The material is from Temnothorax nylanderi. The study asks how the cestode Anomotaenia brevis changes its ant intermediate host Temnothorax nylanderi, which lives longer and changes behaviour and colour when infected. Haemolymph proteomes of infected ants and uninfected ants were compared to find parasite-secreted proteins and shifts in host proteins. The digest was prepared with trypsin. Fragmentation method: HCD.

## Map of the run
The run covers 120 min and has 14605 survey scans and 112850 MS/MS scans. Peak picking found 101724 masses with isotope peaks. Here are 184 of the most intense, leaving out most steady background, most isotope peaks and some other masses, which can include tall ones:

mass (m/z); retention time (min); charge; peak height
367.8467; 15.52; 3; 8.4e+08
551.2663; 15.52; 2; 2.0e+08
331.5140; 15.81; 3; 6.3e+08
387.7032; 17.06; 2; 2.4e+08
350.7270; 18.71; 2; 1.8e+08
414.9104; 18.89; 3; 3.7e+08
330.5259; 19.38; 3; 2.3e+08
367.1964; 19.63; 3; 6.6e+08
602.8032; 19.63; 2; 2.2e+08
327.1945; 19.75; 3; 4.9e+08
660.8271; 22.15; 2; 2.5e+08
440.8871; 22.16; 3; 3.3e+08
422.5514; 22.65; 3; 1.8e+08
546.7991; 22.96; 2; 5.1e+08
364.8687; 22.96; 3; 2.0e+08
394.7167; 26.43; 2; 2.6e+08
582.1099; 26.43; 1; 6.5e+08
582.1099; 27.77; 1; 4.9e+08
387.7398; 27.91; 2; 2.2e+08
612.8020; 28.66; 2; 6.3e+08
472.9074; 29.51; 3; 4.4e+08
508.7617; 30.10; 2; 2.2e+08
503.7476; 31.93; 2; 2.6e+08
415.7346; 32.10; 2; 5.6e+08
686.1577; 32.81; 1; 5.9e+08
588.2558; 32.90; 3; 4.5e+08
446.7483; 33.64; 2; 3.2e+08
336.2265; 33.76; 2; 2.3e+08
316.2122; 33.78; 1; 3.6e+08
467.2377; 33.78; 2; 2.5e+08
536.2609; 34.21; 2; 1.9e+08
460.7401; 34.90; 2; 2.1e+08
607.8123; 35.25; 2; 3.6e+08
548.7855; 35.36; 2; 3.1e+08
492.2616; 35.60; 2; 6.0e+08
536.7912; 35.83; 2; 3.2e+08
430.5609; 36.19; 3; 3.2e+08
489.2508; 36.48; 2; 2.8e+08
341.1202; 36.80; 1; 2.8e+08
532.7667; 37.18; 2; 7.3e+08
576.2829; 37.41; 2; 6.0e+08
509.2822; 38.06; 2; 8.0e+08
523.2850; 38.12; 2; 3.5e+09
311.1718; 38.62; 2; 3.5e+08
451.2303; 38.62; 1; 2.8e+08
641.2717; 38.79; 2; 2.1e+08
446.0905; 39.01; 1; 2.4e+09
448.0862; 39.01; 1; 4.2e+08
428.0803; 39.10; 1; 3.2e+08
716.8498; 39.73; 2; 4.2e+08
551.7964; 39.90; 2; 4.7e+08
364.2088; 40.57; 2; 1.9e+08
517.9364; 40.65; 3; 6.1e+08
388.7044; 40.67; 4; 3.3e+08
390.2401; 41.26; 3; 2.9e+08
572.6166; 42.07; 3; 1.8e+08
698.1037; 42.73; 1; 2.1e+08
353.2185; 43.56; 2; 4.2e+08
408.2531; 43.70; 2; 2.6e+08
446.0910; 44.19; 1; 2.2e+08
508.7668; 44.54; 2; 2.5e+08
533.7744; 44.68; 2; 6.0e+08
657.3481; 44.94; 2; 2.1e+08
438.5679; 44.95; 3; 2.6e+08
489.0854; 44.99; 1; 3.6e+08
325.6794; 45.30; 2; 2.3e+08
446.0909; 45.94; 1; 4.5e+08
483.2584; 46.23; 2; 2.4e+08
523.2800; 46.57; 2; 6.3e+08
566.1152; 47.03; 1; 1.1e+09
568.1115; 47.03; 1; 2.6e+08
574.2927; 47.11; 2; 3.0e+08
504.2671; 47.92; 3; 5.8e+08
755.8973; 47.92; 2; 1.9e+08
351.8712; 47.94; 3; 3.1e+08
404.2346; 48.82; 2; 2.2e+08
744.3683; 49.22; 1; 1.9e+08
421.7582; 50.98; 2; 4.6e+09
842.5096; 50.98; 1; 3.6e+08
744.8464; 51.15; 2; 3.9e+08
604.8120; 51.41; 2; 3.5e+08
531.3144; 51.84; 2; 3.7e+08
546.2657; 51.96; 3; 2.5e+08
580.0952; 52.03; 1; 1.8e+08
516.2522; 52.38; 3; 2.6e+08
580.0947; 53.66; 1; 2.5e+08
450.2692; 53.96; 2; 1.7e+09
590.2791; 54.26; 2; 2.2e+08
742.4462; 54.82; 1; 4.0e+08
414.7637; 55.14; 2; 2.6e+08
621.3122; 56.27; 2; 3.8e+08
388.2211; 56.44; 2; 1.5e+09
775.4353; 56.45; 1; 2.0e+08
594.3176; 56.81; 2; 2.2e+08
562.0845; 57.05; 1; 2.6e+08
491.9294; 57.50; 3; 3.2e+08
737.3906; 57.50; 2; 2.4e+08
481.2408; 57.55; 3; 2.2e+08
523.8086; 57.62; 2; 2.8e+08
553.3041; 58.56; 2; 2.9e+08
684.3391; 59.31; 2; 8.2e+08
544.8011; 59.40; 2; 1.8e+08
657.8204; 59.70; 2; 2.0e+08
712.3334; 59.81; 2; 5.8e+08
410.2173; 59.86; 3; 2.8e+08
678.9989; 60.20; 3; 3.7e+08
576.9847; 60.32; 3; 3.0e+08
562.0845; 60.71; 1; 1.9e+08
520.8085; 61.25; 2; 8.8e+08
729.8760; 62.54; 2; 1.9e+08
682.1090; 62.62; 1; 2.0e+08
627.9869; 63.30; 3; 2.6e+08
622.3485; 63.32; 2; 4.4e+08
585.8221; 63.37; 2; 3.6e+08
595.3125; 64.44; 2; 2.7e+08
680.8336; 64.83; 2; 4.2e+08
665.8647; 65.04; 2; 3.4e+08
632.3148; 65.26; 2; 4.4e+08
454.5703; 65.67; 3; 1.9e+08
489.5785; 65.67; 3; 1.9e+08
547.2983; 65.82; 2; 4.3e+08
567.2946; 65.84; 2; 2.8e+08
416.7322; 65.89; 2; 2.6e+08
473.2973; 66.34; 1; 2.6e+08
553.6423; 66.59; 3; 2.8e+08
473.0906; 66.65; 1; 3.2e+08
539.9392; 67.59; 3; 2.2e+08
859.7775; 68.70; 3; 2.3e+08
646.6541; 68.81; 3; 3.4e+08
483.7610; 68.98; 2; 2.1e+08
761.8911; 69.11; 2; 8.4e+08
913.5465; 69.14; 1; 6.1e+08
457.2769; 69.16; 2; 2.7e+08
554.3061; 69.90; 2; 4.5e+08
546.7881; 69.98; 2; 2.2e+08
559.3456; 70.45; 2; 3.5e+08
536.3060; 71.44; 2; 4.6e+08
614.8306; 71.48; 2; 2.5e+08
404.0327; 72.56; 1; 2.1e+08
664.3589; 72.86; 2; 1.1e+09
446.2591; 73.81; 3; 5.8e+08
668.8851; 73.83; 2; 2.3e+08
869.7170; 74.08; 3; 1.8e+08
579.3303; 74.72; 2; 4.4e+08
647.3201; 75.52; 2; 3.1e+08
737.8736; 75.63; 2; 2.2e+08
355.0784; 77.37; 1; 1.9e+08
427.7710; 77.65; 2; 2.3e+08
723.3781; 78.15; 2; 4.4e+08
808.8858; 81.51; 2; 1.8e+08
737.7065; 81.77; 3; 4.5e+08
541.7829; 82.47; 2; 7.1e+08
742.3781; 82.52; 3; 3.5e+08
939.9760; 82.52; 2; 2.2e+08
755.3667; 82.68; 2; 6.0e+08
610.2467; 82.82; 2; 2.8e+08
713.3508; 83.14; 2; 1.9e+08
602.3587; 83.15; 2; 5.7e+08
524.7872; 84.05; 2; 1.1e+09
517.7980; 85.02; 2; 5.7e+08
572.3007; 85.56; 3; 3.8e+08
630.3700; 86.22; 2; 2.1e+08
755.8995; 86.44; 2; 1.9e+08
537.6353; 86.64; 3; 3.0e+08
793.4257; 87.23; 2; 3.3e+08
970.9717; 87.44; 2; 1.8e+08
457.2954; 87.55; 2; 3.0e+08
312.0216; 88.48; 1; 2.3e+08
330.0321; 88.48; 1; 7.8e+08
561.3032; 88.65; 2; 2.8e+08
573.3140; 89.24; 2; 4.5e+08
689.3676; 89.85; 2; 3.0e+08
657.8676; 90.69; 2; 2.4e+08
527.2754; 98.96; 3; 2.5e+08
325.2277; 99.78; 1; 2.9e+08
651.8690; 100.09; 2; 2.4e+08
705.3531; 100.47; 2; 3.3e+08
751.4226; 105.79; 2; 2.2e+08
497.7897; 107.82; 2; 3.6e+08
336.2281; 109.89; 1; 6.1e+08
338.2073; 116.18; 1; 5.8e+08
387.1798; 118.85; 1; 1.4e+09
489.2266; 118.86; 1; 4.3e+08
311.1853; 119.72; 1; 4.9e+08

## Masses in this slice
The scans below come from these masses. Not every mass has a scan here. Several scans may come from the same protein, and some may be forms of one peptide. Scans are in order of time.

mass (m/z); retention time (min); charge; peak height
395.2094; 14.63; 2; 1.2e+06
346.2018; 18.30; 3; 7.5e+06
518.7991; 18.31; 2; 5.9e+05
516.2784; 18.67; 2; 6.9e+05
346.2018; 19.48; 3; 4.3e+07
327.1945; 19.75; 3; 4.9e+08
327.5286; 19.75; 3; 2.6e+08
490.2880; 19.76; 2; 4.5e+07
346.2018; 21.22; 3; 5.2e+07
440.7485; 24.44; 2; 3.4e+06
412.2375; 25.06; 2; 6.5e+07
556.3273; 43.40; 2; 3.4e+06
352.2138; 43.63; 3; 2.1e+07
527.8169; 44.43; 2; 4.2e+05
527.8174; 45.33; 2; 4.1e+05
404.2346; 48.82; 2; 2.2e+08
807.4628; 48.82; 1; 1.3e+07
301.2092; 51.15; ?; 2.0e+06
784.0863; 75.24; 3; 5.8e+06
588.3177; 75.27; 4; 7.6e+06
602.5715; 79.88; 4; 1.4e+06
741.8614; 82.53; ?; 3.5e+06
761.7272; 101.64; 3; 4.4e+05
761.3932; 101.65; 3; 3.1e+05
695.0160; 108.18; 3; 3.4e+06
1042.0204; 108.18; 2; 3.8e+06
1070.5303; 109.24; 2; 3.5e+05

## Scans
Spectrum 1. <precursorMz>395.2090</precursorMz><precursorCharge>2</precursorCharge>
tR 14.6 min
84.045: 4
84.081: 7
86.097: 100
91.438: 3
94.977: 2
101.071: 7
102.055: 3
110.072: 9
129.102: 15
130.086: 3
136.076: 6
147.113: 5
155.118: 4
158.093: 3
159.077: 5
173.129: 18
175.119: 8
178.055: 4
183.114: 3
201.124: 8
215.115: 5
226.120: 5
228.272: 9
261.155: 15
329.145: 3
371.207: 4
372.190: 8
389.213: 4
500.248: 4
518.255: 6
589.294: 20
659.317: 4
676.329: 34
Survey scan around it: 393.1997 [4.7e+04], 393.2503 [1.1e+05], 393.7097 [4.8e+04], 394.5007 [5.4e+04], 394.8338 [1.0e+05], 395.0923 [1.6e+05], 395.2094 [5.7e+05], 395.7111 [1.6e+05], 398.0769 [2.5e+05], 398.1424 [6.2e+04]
Hits: {"LSAEQNK": "confident"}
Source protein: Apolipophorins (DBV15_00558, A0A4S2KSG0, Temnothorax longispinosus)
Ion assignments: 86.097 is imm L/I; 676.329 is y6+; 589.294 is y5+; 173.129 is a2+; 129.102 is y1-H2O+; 261.155 is y2+; 201.124 is b2+; 372.190 is y3-NH3+; 84.081 is imm K-NH3; 101.071 is imm Q; 518.255 is y4+; 147.113 is y1+; 159.077 is internal SA; 389.213 is y3+; 500.248 is y4-H2O+; 84.045 is imm E-H2O; 102.055 is imm E; 130.086 is y1-NH3+; 329.145 is internal AEQ; 183.114 is b2-H2O+

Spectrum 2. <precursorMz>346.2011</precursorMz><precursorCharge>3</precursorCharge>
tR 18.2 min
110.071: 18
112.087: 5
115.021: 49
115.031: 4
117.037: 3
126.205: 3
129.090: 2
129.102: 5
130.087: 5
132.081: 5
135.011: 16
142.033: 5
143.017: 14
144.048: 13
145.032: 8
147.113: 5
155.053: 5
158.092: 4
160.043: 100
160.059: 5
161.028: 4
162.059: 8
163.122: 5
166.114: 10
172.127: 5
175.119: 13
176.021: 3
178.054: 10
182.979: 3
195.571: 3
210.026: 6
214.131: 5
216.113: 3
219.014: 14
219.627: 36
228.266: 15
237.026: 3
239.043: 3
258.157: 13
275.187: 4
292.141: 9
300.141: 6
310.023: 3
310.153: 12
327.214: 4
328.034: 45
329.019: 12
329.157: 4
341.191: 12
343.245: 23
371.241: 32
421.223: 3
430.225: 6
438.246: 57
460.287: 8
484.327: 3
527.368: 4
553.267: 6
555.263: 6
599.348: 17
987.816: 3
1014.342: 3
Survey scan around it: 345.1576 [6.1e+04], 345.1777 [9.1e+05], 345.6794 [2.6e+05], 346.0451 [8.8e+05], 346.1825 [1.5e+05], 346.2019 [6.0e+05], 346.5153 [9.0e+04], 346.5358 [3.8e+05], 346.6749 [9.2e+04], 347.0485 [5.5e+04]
Hits: {"RTIIDPH[+57.0215]K": "fairly confident"}
Source protein: Apolipophorins (DBV15_00558, A0A4S2KSG0, Temnothorax longispinosus)
Ion assignments: 438.246 is y3+; 219.627 is y3++; 371.241 is b3+; 343.245 is a3+; 110.071 is imm H; 599.348 is b5+; 258.157 is b2+; 341.191 is y2+; 553.267 is y4+; 130.087 is y1-NH3+; 147.113 is y1+; 129.102 is y1-H2O+; 112.087 is imm R-NH3; 484.327 is b4+; 421.223 is y3-NH3+

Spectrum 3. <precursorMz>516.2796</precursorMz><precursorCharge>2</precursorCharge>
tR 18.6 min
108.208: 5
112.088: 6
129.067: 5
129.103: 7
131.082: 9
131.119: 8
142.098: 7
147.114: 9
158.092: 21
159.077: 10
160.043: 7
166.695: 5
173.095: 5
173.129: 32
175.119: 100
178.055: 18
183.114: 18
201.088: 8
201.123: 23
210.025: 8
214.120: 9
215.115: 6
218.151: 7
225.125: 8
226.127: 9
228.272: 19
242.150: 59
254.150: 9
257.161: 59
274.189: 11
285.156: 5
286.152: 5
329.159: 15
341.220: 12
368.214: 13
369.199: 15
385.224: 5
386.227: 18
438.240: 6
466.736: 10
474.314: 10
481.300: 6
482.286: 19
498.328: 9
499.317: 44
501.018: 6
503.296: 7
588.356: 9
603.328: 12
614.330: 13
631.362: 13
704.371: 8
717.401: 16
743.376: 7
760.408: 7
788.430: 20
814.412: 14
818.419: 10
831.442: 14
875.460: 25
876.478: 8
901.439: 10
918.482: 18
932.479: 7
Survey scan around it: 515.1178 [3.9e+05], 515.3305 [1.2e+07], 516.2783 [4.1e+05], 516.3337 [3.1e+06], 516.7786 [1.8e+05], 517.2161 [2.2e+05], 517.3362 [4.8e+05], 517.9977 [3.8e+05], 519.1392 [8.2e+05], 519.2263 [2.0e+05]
Compared with scan 1, the neutral mass is about 242.14 Da heavier. Recurring here: that scan's b2+ and y1+. Shifted by that mass: that scan's y2+ to 503.296 (y4+ here), y3+ to 631.362 (y5+ here), y4+ to 760.408 (y6+ here), y5+ to 831.442 (y7+ here), y6+ to 918.482 (y8+ here).
Hits: {"LSAEQNK[+43.0058]AK": "fairly confident"}
Source protein: Apolipophorins (DBV15_00558, A0A4S2KSG0, Temnothorax longispinosus)
Ion assignments: 173.129 is a2+; 201.123 is b2+; 183.114 is b2-H2O+; 918.482 is y8+; 831.442 is y7+; 814.412 is b7+; 631.362 is y5+; 614.330 is y5-NH3+; 901.439 is y8-NH3+; 147.114 is y1+; 254.150 is b3-H2O+; 743.376 is y6-NH3+; 760.408 is y6+; 218.151 is y2+; 503.296 is y4+; 129.103 is y1-H2O+

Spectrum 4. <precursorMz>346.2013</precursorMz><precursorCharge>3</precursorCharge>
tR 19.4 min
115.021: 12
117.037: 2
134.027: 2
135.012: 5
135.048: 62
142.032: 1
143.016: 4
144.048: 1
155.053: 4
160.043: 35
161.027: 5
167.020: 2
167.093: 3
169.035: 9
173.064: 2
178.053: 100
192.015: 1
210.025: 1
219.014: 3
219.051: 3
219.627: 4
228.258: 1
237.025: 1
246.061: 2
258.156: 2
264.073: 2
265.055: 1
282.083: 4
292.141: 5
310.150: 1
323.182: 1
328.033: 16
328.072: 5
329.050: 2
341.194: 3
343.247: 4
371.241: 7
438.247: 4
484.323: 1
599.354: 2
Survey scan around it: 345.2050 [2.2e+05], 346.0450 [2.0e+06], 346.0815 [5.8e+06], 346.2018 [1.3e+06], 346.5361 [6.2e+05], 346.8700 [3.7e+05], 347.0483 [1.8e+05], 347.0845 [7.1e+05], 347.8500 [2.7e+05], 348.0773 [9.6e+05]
Hits: {"RTIIDPH[+57.0215]K": "tentative"}
Source protein: Apolipophorins (DBV15_00558, A0A4S2KSG0, Temnothorax longispinosus), if the peptide is right
Ion assignments: 371.241 is b3+; 438.247 is y3+; 219.627 is y3++; 343.247 is a3+; 341.194 is y2+; 599.354 is b5+; 258.156 is b2+; 484.323 is b4+; 323.182 is y2-H2O+

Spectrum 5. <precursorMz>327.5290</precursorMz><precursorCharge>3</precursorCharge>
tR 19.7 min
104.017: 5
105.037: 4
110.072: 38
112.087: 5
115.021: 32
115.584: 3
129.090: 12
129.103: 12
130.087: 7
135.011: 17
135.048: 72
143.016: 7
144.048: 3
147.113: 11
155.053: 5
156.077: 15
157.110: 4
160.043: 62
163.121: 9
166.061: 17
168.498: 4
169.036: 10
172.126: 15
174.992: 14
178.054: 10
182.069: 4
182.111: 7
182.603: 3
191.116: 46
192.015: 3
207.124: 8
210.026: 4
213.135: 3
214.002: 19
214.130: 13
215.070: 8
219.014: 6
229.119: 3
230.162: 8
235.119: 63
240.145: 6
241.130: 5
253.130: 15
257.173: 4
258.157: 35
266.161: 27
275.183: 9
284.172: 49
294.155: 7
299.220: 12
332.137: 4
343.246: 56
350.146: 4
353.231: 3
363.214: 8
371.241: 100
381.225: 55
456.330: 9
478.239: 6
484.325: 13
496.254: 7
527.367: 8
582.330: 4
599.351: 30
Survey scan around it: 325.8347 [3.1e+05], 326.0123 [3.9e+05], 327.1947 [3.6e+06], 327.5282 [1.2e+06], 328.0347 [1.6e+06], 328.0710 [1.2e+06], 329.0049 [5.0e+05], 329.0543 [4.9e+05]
Hits: {"RTIIDPHK with an M+1 precursor": "confident"}
Source protein: Apolipophorins (DBV15_00558, A0A4S2KSG0, Temnothorax longispinosus)
Ion assignments: 371.241 is b3+; 235.119 is internal PH; 343.246 is a3+; 381.225 is y3+; 284.172 is y2+; 191.116 is y3++; 110.072 is imm H; 258.157 is b2+; 599.351 is b5+; 266.161 is y2-H2O+; 484.325 is b4+; 129.103 is y1-H2O+; 147.113 is y1+; 456.330 is a4+; 207.124 is internal PH-CO; 363.214 is y3-H2O+; 230.162 is a2+; 496.254 is y4+; 130.087 is y1-NH3+; 240.145 is b2-H2O+; 478.239 is y4-H2O+; 112.087 is imm R-NH3; 241.130 is b2-NH3+; 582.330 is b5-NH3+; 350.146 is internal DPH; 229.119 is internal ID; 353.231 is b3-H2O+; 182.603 is y3-NH3++

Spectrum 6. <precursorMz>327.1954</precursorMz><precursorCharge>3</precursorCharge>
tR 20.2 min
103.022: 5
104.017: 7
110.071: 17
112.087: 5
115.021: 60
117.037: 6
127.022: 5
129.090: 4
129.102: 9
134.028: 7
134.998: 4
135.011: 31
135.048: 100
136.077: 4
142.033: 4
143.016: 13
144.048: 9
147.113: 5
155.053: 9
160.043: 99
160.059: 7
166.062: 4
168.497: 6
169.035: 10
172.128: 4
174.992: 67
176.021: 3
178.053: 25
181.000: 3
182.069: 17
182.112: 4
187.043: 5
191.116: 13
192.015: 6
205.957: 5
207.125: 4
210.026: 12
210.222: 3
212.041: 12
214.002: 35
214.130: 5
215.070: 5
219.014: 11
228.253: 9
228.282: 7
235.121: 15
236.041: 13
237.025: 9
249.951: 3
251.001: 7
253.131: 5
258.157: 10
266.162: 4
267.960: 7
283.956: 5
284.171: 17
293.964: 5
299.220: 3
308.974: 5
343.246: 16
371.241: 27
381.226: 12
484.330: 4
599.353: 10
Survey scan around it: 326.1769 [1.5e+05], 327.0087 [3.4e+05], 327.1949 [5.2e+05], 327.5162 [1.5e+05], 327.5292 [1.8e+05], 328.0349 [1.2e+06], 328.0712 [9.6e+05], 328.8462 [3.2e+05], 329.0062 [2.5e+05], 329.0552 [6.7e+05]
Against scan 2, the neutral mass is about 57.02 Da lighter. Recurring here: that scan's b2+, b3+, b4+, b5+ and y1+. Moved by the same mass, divided by the ion's charge: that scan's y2+ to 284.171, y3+ to 381.226, y3++ to 191.116.
Hits: {"RTIIDPHK": "confident"}
Source protein: Apolipophorins (DBV15_00558, A0A4S2KSG0, Temnothorax longispinosus)
Ion assignments: 371.241 is b3+; 284.171 is y2+; 110.071 is imm H; 343.246 is a3+; 191.116 is y3++; 381.226 is y3+; 258.157 is b2+; 599.353 is b5+; 129.102 is y1-H2O+; 147.113 is y1+; 112.087 is imm R-NH3; 484.330 is b4+; 266.162 is y2-H2O+

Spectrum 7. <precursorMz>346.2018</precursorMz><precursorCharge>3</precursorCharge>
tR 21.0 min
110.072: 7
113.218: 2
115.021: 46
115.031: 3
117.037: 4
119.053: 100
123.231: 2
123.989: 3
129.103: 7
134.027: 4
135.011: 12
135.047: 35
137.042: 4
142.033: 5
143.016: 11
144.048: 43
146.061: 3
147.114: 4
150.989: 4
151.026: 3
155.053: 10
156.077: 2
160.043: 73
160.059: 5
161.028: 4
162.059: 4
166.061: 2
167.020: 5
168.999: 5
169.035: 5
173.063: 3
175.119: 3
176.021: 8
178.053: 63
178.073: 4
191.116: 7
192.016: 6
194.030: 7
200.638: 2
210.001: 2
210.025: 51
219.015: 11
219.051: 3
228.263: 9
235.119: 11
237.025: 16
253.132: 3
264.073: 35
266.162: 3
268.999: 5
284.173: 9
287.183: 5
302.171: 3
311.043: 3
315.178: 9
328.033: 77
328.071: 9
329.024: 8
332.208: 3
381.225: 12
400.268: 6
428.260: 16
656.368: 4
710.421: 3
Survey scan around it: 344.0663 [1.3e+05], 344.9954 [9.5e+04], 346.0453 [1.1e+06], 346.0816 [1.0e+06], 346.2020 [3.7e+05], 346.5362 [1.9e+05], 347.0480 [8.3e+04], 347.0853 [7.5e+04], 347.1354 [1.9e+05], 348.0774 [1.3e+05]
Hits: no confident match

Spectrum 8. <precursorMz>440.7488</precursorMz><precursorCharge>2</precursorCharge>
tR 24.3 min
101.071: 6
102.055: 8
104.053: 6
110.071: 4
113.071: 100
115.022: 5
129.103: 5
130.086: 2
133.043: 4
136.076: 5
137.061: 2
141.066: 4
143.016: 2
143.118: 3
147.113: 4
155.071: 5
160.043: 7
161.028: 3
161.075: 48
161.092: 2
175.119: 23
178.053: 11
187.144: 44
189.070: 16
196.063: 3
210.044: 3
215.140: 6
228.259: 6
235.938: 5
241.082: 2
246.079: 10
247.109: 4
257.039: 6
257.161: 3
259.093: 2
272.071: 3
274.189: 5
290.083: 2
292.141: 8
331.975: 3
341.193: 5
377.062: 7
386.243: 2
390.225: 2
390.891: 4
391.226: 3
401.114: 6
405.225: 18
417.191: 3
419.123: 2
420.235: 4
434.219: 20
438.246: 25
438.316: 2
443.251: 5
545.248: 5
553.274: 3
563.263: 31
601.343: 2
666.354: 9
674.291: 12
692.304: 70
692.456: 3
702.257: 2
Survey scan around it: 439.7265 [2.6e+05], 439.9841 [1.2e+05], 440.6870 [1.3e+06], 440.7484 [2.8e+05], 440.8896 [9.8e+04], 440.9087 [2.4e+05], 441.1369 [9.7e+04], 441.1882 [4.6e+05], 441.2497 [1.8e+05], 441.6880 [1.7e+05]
Compared with scan 2, the neutral mass is about 156.10 Da lighter. Shared peaks include scan 2's y1+, y2+, y3+ and y4+. Moved by the same mass: that scan's b3+ to 215.140 (b2+ here), b5+ to 443.251 (b4+ here).
Hits: {"TIIDPH[+57.0215]K": "leaning"}
Source protein: Apolipophorins (DBV15_00558, A0A4S2KSG0, Temnothorax longispinosus), if the peptide is right
Ion assignments: 187.144 is a2+; 438.246 is y3+; 666.354 is y5+; 215.140 is b2+; 341.193 is y2+; 129.103 is y1-H2O+; 443.251 is b4+; 110.071 is imm H; 420.235 is y3-H2O+; 147.113 is y1+; 553.274 is y4+; 130.086 is y1-NH3+; 390.225 is y6++

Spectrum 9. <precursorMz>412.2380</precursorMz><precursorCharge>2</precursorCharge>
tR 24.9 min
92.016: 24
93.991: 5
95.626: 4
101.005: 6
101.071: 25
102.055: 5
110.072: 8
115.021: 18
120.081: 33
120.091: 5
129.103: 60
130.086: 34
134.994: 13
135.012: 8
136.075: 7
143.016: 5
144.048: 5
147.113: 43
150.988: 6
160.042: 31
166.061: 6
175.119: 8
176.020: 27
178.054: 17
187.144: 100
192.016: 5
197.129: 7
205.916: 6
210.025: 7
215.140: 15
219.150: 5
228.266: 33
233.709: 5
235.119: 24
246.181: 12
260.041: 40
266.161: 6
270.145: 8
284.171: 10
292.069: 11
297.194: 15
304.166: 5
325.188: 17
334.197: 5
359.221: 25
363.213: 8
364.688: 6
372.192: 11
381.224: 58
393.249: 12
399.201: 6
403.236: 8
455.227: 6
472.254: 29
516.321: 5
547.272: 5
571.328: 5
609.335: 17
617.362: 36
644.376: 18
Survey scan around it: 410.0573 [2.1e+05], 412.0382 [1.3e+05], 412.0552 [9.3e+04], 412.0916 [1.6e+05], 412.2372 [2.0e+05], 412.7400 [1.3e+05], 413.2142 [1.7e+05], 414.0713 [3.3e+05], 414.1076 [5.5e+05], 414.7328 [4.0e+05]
Hits: {"TIIDPHK": "tentative"}
Source protein: Apolipophorins (DBV15_00558, A0A4S2KSG0, Temnothorax longispinosus), if the peptide is right
Ion assignments: 187.144 is a2+; 129.103 is y1-H2O+; 381.224 is y3+; 147.113 is y1+; 130.086 is y1-NH3+; 609.335 is y5+; 215.140 is b2+; 284.171 is y2+; 363.213 is y3-H2O+; 110.072 is imm H; 403.236 is parent-H2O++; 197.129 is b2-H2O+; 266.161 is y2-H2O+

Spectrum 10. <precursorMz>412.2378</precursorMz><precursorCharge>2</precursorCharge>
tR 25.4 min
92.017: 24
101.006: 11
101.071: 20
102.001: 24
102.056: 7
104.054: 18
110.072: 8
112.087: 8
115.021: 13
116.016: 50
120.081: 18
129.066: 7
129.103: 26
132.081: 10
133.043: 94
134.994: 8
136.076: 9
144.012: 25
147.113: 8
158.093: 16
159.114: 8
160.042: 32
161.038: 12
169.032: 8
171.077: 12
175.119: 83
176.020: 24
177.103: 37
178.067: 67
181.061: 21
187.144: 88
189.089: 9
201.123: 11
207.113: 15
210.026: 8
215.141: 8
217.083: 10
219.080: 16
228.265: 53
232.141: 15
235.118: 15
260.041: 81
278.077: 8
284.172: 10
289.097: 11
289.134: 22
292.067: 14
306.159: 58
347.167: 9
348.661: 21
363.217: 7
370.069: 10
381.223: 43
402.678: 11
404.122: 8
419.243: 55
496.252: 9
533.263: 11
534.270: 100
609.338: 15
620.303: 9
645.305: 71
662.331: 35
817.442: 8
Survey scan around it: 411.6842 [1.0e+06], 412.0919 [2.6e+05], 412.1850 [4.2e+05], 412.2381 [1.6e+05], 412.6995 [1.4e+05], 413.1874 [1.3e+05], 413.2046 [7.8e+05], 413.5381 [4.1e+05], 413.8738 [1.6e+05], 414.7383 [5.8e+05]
Against scan 6, this peptide measures about 156.10 Da lighter. The peaks in common include scan 6's y1+, y2+ and y3+. Moved by the same mass: that scan's b3+ to 215.141 (b2+ here).
Hits: {"TIIDPHK": "leaning"}
Source protein: Apolipophorins (DBV15_00558, A0A4S2KSG0, Temnothorax longispinosus), if the peptide is right
Ion assignments: 187.144 is a2+; 381.223 is y3+; 129.103 is y1-H2O+; 609.338 is y5+; 284.172 is y2+; 496.252 is y4+; 110.072 is imm H; 215.141 is b2+; 147.113 is y1+; 363.217 is y3-H2O+

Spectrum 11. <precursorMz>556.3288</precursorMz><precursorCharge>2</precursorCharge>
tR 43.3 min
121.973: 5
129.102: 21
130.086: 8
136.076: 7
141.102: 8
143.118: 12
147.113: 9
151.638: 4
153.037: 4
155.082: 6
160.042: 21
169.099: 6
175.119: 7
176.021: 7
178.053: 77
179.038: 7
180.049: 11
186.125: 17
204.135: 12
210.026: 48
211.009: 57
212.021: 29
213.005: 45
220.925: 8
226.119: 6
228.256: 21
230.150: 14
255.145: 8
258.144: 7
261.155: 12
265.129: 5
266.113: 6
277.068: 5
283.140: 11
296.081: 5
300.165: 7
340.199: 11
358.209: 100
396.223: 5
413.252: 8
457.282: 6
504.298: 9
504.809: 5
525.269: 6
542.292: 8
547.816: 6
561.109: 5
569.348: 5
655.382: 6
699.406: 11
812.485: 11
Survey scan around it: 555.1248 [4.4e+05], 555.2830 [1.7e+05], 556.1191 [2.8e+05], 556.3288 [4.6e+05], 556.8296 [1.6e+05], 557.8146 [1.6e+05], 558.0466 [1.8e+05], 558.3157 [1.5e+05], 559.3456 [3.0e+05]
Hits: {"[+57.0215]-NKLELVPGGK": "leaning"}
Source protein: Apolipophorins (DBV15_00558, A0A4S2KSG0, Temnothorax longispinosus), if the peptide is right
Ion assignments: 358.209 is y4+; 129.102 is y1-H2O+; 186.125 is y2-H2O+; 204.135 is y2+; 261.155 is y3+; 340.199 is y4-H2O+; 699.406 is y7+; 812.485 is y8+; 283.140 is b2-NH3+; 147.113 is y1+; 542.292 is b4+; 130.086 is y1-NH3+; 413.252 is b3+; 300.165 is b2+; 655.382 is b5+; 457.282 is y5+; 525.269 is b4-NH3+; 547.816 is parent-NH3++; 396.223 is b3-NH3+

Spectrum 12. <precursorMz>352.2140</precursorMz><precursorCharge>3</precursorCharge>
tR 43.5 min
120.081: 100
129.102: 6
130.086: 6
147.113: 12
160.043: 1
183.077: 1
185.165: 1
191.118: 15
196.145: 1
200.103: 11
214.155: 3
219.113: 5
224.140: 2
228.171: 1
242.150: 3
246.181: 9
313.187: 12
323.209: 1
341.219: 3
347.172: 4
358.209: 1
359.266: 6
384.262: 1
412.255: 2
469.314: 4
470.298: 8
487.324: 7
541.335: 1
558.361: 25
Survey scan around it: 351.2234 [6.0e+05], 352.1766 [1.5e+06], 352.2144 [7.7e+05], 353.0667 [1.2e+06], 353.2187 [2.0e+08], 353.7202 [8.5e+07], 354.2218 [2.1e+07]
Hits: {"NKLELVPGGK": "tentative"}
Source protein: Apolipophorins (DBV15_00558, A0A4S2KSG0, Temnothorax longispinosus), if the peptide is right
Ion assignments: 147.113 is y1+; 129.102 is y1-H2O+; 130.086 is y1-NH3+; 358.209 is y4+

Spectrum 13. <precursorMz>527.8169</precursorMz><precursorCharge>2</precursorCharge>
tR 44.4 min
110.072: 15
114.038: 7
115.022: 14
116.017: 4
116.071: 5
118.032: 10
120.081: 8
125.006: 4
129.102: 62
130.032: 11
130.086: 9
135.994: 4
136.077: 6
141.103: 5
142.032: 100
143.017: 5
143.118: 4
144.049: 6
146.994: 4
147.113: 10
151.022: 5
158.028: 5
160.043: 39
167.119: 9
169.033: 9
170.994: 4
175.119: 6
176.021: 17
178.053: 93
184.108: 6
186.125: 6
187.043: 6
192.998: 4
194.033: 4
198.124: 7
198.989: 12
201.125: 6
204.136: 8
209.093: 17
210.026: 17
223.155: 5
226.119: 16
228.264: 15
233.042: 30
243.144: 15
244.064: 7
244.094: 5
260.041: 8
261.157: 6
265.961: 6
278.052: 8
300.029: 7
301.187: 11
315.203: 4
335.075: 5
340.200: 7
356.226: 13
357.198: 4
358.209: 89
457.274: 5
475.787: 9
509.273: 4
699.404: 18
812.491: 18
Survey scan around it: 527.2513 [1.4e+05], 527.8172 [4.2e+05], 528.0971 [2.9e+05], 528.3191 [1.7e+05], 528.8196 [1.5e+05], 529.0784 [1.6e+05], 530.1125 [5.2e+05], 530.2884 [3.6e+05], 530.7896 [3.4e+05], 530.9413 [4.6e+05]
Hits: {"NKLELVPGGK": "confident"}
Source protein: Apolipophorins (DBV15_00558, A0A4S2KSG0, Temnothorax longispinosus)
Ion assignments: 358.209 is y4+; 129.102 is y1-H2O+; 812.491 is y8+; 699.404 is y7+; 226.119 is b2-NH3+; 243.144 is b2+; 356.226 is b3+; 147.113 is y1+; 130.086 is y1-NH3+; 204.136 is y2+; 340.200 is y4-H2O+; 186.125 is y2-H2O+; 261.157 is y3+; 457.274 is y5+

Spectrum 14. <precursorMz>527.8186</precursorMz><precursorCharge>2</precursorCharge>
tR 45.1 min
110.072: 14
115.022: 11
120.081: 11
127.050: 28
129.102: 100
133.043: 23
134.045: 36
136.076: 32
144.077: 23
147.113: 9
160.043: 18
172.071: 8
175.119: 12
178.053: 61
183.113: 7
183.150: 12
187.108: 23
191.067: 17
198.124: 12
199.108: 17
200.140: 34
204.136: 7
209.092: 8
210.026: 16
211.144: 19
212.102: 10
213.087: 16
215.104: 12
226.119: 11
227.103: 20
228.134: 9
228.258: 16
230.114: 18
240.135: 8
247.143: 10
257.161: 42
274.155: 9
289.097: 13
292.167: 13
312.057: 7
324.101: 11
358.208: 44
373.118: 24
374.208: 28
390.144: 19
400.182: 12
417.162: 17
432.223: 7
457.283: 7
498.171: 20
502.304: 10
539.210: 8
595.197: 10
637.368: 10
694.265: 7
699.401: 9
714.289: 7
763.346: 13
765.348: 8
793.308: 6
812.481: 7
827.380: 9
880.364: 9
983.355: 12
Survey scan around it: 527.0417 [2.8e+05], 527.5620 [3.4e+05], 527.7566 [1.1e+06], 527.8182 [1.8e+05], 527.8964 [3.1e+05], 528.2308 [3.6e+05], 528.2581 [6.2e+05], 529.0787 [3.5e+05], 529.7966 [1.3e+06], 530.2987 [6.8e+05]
Same precursor as scan 13. The peaks in common include that scan's y1+, y2+, y4+, y5+, y7+ and y8+.
Hits: {"NKLELVPGGK": "fairly confident"}
Source protein: Apolipophorins (DBV15_00558, A0A4S2KSG0, Temnothorax longispinosus)
Ion assignments: 129.102 is y1-H2O+; 358.208 is y4+; 187.108 is y2-NH3+; 226.119 is b2-NH3+; 699.401 is y7+; 147.113 is y1+; 204.136 is y2+; 812.481 is y8+; 457.283 is y5+

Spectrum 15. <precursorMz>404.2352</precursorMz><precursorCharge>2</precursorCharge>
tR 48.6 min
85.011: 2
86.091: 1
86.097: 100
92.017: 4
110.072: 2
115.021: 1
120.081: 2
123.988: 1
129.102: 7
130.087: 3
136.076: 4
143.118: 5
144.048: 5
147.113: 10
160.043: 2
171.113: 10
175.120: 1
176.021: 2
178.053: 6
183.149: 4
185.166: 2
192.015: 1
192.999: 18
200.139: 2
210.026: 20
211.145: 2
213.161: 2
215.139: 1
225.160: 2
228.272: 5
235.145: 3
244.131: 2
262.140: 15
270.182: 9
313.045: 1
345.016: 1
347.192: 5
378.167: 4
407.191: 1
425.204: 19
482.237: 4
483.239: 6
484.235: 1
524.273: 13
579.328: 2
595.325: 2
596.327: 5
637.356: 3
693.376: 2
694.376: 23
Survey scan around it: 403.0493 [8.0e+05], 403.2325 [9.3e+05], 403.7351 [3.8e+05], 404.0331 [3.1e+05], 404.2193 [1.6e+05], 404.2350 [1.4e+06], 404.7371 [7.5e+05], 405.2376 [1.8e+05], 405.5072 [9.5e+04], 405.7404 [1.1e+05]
Hits: {"IGIVYDK": "fairly confident"}
Source protein: Apolipophorins (DBV15_00558, A0A4S2KSG0, Temnothorax longispinosus)
Ion assignments: 86.097 is imm L/I; 694.376 is y6+; 425.204 is y3+; 262.140 is y2+; 524.273 is y4+; 171.113 is b2+; 147.113 is y1+; 270.182 is internal GIV; 129.102 is y1-H2O+; 143.118 is a2+; 378.167 is internal VYD; 136.076 is imm Y; 130.087 is y1-NH3+; 637.356 is y5+; 244.131 is y2-H2O+; 213.161 is internal IV; 185.166 is internal IV-CO; 407.191 is y3-H2O+

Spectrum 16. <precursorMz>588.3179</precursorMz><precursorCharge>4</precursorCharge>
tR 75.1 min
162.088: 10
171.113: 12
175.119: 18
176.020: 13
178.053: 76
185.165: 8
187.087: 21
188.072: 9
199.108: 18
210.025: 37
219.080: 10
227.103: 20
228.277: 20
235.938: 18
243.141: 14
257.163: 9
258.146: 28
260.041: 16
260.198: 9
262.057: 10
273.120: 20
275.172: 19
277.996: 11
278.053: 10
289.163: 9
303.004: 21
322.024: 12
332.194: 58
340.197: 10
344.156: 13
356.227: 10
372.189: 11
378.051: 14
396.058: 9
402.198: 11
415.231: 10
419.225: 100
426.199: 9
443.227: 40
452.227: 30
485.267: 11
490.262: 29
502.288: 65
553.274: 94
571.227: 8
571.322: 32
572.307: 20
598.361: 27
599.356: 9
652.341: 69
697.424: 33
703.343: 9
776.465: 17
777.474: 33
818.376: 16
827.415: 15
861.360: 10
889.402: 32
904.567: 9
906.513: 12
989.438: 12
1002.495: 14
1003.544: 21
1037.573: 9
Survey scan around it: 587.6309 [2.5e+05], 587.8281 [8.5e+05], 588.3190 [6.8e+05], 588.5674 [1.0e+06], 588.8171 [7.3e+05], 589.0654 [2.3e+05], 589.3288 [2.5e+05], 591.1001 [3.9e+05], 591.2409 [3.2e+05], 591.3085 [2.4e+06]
Hits: {"NKLELVPGGKYEADALVTYNR": "confident"}
Source protein: Apolipophorins (DBV15_00558, A0A4S2KSG0, Temnothorax longispinosus)
Ion assignments: 553.274 is y4+; 652.341 is y5+; 697.424 is b6+; 452.227 is y3+; 598.361 is b5+; 175.119 is y1+; 776.465 is b7-H2O+; 827.415 is y15++; 243.141 is b2+; 485.267 is b4+; 356.227 is b3+; 340.197 is internal PGGK; 289.163 is y2+

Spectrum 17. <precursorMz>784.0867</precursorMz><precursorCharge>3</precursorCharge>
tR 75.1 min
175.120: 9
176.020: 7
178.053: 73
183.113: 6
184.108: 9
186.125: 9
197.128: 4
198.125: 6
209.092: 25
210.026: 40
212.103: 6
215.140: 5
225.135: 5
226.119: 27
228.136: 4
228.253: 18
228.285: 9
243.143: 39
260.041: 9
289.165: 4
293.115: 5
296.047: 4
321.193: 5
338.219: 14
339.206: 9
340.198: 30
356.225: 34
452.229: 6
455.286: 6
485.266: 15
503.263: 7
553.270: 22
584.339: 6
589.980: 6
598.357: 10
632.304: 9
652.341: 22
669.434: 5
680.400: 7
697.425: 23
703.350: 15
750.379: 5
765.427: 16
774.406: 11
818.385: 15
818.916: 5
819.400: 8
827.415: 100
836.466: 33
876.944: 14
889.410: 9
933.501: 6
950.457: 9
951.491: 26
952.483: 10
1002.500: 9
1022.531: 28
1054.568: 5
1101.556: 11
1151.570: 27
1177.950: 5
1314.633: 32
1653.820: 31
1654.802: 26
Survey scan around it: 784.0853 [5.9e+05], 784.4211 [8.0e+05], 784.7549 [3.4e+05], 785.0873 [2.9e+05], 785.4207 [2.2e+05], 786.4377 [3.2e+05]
Same neutral mass as scan 16, in a different charge state and at about the same time. Shared peaks include scan 16's b5+, b6+, y1+, y2+, y3+, y4+, y5+ and y15++.
Hits: {"NKLELVPGGKYEADALVTYNR": "confident"}
Source protein: Apolipophorins (DBV15_00558, A0A4S2KSG0, Temnothorax longispinosus)
Ion assignments: 827.415 is y15++; 243.143 is b2+; 356.225 is b3+; 836.466 is y7+; 1314.633 is y11+; 1653.820 is y15+; 340.198 is internal PGGK; 1022.531 is y9+; 226.119 is b2-NH3+; 1151.570 is y10+; 951.491 is y8+; 697.425 is b6+; 652.341 is y5+; 553.270 is y4+; 765.427 is y6+; 485.266 is b4+; 876.944 is y16++; 338.219 is b3-H2O+; 598.357 is b5+; 186.125 is internal GK; 339.206 is b3-NH3+; 632.304 is internal PGGKYE; 175.120 is y1+; 680.400 is b6-NH3+; 503.263 is y9-NH3++; 933.501 is y17++; 455.286 is internal LELV; 452.229 is y3+; 212.103 is internal PGG; 750.379 is y13++; 225.135 is b2-H2O+; 818.916 is y15-NH3++; 293.115 is internal YE; 669.434 is a6+; 1054.568 is y19++; 289.165 is y2+; 197.128 is internal VP

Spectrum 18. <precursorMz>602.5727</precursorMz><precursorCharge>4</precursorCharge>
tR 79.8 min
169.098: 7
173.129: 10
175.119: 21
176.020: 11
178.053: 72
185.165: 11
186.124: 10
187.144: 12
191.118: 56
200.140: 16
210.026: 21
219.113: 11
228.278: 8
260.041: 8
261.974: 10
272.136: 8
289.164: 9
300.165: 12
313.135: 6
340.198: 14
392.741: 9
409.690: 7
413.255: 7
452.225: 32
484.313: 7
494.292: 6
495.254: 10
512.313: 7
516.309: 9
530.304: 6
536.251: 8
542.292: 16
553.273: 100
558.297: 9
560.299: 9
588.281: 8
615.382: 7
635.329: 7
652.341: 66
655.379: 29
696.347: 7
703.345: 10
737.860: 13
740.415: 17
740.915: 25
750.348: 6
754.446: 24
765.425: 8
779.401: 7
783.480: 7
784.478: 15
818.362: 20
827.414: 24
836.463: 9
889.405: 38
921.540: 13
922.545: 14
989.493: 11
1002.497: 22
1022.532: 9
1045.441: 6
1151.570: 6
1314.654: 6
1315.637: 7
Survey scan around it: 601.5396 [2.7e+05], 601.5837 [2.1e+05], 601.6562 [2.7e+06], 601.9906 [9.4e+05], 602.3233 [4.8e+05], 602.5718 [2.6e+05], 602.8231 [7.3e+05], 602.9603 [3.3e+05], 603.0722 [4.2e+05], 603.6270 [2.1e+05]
Relative to scan 16, this peptide measures about 57.02 Da heavier. Recurring here: scan 16's y1+, y2+, y3+, y4+, y5+ and y15++. Moved by the same mass: scan 16's b2+ to 300.165, b3+ to 413.255, b4+ to 542.292, b5+ to 655.379, b6+ to 754.446.
Hits: {"[+57.0215]-NKLELVPGGKYEADALVTYNR": "leaning"}
Source protein: Apolipophorins (DBV15_00558, A0A4S2KSG0, Temnothorax longispinosus), if the peptide is right
Ion assignments: 553.273 is y4+; 652.341 is y5+; 452.225 is y3+; 655.379 is b5+; 827.414 is y15++; 754.446 is b6+; 175.119 is y1+; 542.292 is b4+; 340.198 is internal PGGK; 300.165 is b2+; 989.493 is y18-NH3++; 836.463 is y7+; 289.164 is y2+; 1022.532 is y9+; 272.136 is y2-NH3+; 765.425 is y6+; 536.251 is y4-NH3+; 413.255 is b3+; 484.313 is internal KLEL; 1151.570 is y10+

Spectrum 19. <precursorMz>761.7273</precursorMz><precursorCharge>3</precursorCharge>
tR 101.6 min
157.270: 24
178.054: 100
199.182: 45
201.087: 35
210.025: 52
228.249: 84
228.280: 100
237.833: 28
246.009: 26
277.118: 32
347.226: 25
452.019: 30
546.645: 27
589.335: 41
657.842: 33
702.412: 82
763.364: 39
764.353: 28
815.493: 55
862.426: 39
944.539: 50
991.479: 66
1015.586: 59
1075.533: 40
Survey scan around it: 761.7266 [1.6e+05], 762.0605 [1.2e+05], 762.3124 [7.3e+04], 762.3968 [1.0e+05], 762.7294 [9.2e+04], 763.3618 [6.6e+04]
Hits: {"AKVGDYEVEFEAELLQNSIK with an M+1 precursor": "fairly confident"}
Source protein: Apolipophorins (DBV15_00558, A0A4S2KSG0, Temnothorax longispinosus)
Ion assignments: 702.412 is y6+; 991.479 is b9+; 1015.586 is y9+; 815.493 is y7+; 944.539 is y8+; 589.335 is y5+; 862.426 is b8+; 763.364 is b7+; 347.226 is y3+

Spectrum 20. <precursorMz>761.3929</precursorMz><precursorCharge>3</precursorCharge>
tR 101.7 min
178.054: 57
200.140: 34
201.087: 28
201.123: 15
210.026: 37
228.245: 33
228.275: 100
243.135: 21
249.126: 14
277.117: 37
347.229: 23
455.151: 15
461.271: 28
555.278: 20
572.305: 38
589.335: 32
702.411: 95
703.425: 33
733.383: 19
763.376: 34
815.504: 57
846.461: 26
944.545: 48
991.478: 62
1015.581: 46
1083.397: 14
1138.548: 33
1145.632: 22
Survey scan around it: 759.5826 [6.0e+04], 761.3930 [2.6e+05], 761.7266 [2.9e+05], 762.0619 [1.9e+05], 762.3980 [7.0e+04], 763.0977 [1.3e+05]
Hits: {"AKVGDYEVEFEAELLQNSIK": "confident"}
Source protein: Apolipophorins (DBV15_00558, A0A4S2KSG0, Temnothorax longispinosus)
Ion assignments: 702.411 is y6+; 991.478 is b9+; 815.504 is y7+; 944.545 is y8+; 1015.581 is y9+; 572.305 is y5-NH3+; 277.117 is internal EF; 763.376 is b7+; 200.140 is b2+; 1138.548 is b10+; 589.335 is y5+; 461.271 is y4+; 201.087 is internal EA; 347.229 is y3+; 243.135 is internal EL; 201.123 is internal SI; 249.126 is internal EF-CO

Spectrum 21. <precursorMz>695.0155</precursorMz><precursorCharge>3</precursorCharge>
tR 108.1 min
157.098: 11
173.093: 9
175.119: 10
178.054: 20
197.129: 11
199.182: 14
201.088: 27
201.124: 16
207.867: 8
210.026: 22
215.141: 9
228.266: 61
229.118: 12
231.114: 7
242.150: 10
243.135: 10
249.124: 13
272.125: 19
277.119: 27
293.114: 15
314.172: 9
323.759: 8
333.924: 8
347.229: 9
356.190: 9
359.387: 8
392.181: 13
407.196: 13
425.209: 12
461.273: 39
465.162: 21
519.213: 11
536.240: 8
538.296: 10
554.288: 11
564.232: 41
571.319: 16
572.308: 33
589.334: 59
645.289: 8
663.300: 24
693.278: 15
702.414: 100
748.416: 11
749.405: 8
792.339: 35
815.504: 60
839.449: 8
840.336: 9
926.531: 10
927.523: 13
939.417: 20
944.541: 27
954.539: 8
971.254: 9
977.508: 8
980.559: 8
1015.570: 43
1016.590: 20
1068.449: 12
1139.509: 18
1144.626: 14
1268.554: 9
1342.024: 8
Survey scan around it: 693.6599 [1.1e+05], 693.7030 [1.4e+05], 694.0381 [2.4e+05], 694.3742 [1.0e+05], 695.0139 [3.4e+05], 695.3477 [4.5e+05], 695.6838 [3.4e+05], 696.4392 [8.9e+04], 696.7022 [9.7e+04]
Relative to scan 20, this peptide measures about 199.13 Da lighter. Shared peaks include scan 20's y3+, y4+, y5+, y6+, y7+, y8+ and y9+. Moved by the same mass: scan 20's b7+ to 564.232 (b5+ here), b9+ to 792.339 (b7+ here), b10+ to 939.417 (b8+ here).
Hits: {"VGDYEVEFEAELLQNSIK": "confident"}
Source protein: Apolipophorins (DBV15_00558, A0A4S2KSG0, Temnothorax longispinosus)
Ion assignments: 702.414 is y6+; 815.504 is y7+; 589.334 is y5+; 1015.570 is y9+; 564.232 is b5+; 461.273 is y4+; 792.339 is b7+; 572.308 is y5-NH3+; 277.119 is internal EF; 944.541 is y8+; 201.088 is internal EA; 663.300 is b6+; 465.162 is internal GDYE; 939.417 is b8+; 272.125 is b3+; 1139.509 is b10+; 571.319 is y5-H2O+; 201.124 is internal SI; 293.114 is internal YE; 1144.626 is y10+; 392.181 is internal YEV; 249.124 is internal EF-CO; 927.523 is y8-NH3+; 229.118 is internal EV; 1068.449 is b9+; 157.098 is b2+; 243.135 is internal EL; 926.531 is y8-H2O+; 242.150 is internal LQ; 1268.554 is b11+; 347.229 is y3+; 215.141 is internal EL-CO; 173.093 is internal EA-CO; 314.172 is internal AEL; 536.240 is a5+; 645.289 is b6-H2O+

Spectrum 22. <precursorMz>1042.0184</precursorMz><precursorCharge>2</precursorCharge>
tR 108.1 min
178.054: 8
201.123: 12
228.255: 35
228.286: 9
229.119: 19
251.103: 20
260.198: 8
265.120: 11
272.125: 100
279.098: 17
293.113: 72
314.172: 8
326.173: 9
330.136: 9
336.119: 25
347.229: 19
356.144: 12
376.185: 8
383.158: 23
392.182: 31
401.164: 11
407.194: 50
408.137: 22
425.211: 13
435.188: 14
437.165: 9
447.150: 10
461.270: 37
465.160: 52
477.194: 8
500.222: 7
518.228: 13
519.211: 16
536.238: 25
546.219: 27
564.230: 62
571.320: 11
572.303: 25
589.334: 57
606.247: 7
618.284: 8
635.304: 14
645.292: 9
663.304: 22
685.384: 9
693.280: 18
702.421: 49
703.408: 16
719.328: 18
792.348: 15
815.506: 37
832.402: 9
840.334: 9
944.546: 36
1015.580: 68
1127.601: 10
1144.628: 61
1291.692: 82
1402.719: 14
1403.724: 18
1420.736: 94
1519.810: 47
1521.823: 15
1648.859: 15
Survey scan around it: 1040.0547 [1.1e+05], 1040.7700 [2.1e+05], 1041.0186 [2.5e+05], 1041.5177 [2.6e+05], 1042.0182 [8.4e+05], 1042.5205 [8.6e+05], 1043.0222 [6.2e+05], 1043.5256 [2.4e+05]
The same neutral mass as scan 21, in a different charge state and at about the same time. Shared peaks include that scan's y3+, y4+, y5+, y6+, y7+, y8+, y9+ and y10+.
Hits: {"VGDYEVEFEAELLQNSIK": "confident"}
Source protein: Apolipophorins (DBV15_00558, A0A4S2KSG0, Temnothorax longispinosus)
Ion assignments: 272.125 is b3+; 1420.736 is y12+; 1291.692 is y11+; 293.113 is internal YE; 1015.580 is y9+; 564.230 is b5+; 1144.628 is y10+; 589.334 is y5+; 465.160 is internal GDYE; 407.194 is a4+; 702.421 is y6+; 1519.810 is y13+; 815.506 is y7+; 461.270 is y4+; 944.546 is y8+; 392.182 is internal YEV; 546.219 is b5-H2O+; 336.119 is internal GDY; 536.238 is a5+; 572.303 is y5-NH3+; 663.304 is b6+; 251.103 is internal DY-CO; 229.119 is internal EV; 347.229 is y3+; 1403.724 is y12-NH3+; 279.098 is internal DY; 1648.859 is y14+; 792.348 is b7+; 1402.719 is y12-H2O+; 435.188 is b4+; 635.304 is a6+; 201.123 is internal SI; 571.320 is y5-H2O+; 265.120 is internal YE-CO; 1127.601 is y10-NH3+; 685.384 is y6-NH3+; 645.292 is b6-H2O+; 260.198 is y2+; 376.185 is internal VEF; 314.172 is internal AEL

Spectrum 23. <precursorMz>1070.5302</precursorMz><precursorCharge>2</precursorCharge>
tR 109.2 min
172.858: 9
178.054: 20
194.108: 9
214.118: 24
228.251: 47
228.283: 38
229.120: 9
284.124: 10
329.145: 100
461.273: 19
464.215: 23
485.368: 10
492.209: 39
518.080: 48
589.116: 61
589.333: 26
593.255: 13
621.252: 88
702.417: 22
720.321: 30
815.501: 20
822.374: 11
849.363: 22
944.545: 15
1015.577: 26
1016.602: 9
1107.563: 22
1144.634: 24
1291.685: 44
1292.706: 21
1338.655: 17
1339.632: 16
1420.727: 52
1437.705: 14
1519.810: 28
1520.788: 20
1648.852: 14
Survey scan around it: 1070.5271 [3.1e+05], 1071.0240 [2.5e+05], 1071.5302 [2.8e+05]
Against scan 21, this peptide measures about 57.02 Da heavier. The peaks in common include that scan's y4+, y5+, y6+, y7+, y8+, y9+ and y10+. Shifted by that mass: scan 21's b2+ to 214.118, b3+ to 329.145, b5+ to 621.252, b6+ to 720.321, b7+ to 849.363.
Hits: {"[+57.0215]-VGDYEVEFEAELLQNSIK": "leaning"}
Source protein: Apolipophorins (DBV15_00558, A0A4S2KSG0, Temnothorax longispinosus), if the peptide is right
Ion assignments: 329.145 is b3+; 621.252 is b5+; 1420.727 is y12+; 1291.685 is y11+; 492.209 is b4+; 720.321 is b6+; 1519.810 is y13+; 1015.577 is y9+; 589.333 is y5+; 214.118 is b2+; 1144.634 is y10+; 464.215 is a4+; 702.417 is y6+; 849.363 is b7+; 815.501 is y7+; 461.273 is y4+; 944.545 is y8+; 1648.852 is y14+; 593.255 is a5+; 229.120 is internal EV

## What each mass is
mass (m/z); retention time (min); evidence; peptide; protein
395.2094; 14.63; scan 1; LSAEQNK; Apolipophorins (A0A4S2KSG0)
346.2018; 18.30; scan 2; RTIIDPH[+57.0215]K; Apolipophorins (A0A4S2KSG0)
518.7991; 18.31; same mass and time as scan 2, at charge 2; RTIIDPH[+57.0215]K; Apolipophorins (A0A4S2KSG0)
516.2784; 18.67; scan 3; LSAEQNK[+43.0058]AK; Apolipophorins (A0A4S2KSG0)
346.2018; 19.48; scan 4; RTIIDPH[+57.0215]K (only a guess); Apolipophorins (A0A4S2KSG0), if the peptide is right
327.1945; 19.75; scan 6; RTIIDPHK; Apolipophorins (A0A4S2KSG0)
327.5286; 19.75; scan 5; RTIIDPHK with an M+1 precursor; Apolipophorins (A0A4S2KSG0)
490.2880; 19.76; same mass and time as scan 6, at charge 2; RTIIDPHK; Apolipophorins (A0A4S2KSG0)
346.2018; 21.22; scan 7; no label; -
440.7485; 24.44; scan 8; TIIDPH[+57.0215]K (uncertain); Apolipophorins (A0A4S2KSG0), if the peptide is right
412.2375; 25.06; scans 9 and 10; TIIDPHK (uncertain); Apolipophorins (A0A4S2KSG0), if the peptide is right
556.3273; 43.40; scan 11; [+57.0215]-NKLELVPGGK (uncertain); Apolipophorins (A0A4S2KSG0), if the peptide is right
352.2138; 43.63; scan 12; NKLELVPGGK (uncertain); Apolipophorins (A0A4S2KSG0), if the peptide is right
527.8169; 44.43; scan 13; NKLELVPGGK; Apolipophorins (A0A4S2KSG0)
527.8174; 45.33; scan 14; NKLELVPGGK; Apolipophorins (A0A4S2KSG0)
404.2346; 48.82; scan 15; IGIVYDK; Apolipophorins (A0A4S2KSG0)
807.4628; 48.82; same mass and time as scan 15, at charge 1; IGIVYDK; Apolipophorins (A0A4S2KSG0)
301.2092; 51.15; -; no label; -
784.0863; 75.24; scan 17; NKLELVPGGKYEADALVTYNR; Apolipophorins (A0A4S2KSG0)
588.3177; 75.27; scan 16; NKLELVPGGKYEADALVTYNR; Apolipophorins (A0A4S2KSG0)
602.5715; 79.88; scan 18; [+57.0215]-NKLELVPGGKYEADALVTYNR (uncertain); Apolipophorins (A0A4S2KSG0), if the peptide is right
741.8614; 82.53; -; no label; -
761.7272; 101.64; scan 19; AKVGDYEVEFEAELLQNSIK with an M+1 precursor; Apolipophorins (A0A4S2KSG0)
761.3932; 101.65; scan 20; AKVGDYEVEFEAELLQNSIK; Apolipophorins (A0A4S2KSG0)
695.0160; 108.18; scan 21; VGDYEVEFEAELLQNSIK; Apolipophorins (A0A4S2KSG0)
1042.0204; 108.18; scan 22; VGDYEVEFEAELLQNSIK; Apolipophorins (A0A4S2KSG0)
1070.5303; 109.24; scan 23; [+57.0215]-VGDYEVEFEAELLQNSIK (uncertain); Apolipophorins (A0A4S2KSG0), if the peptide is right

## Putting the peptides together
- Scans 1, 2, 3, 5, 6, 13, 14, 15, 16, 17, 19, 20, 21 and 22: 8 peptides of Apolipophorins (DBV15_00558, A0A4S2KSG0, Temnothorax longispinosus). These scans cover residues 1337-1343, 1350-1376, 1381-1388 and 1393-1413 of its 3437 residues. Scans 4, 8, 9, 10, 11, 12, 18 and 23 may belong here too.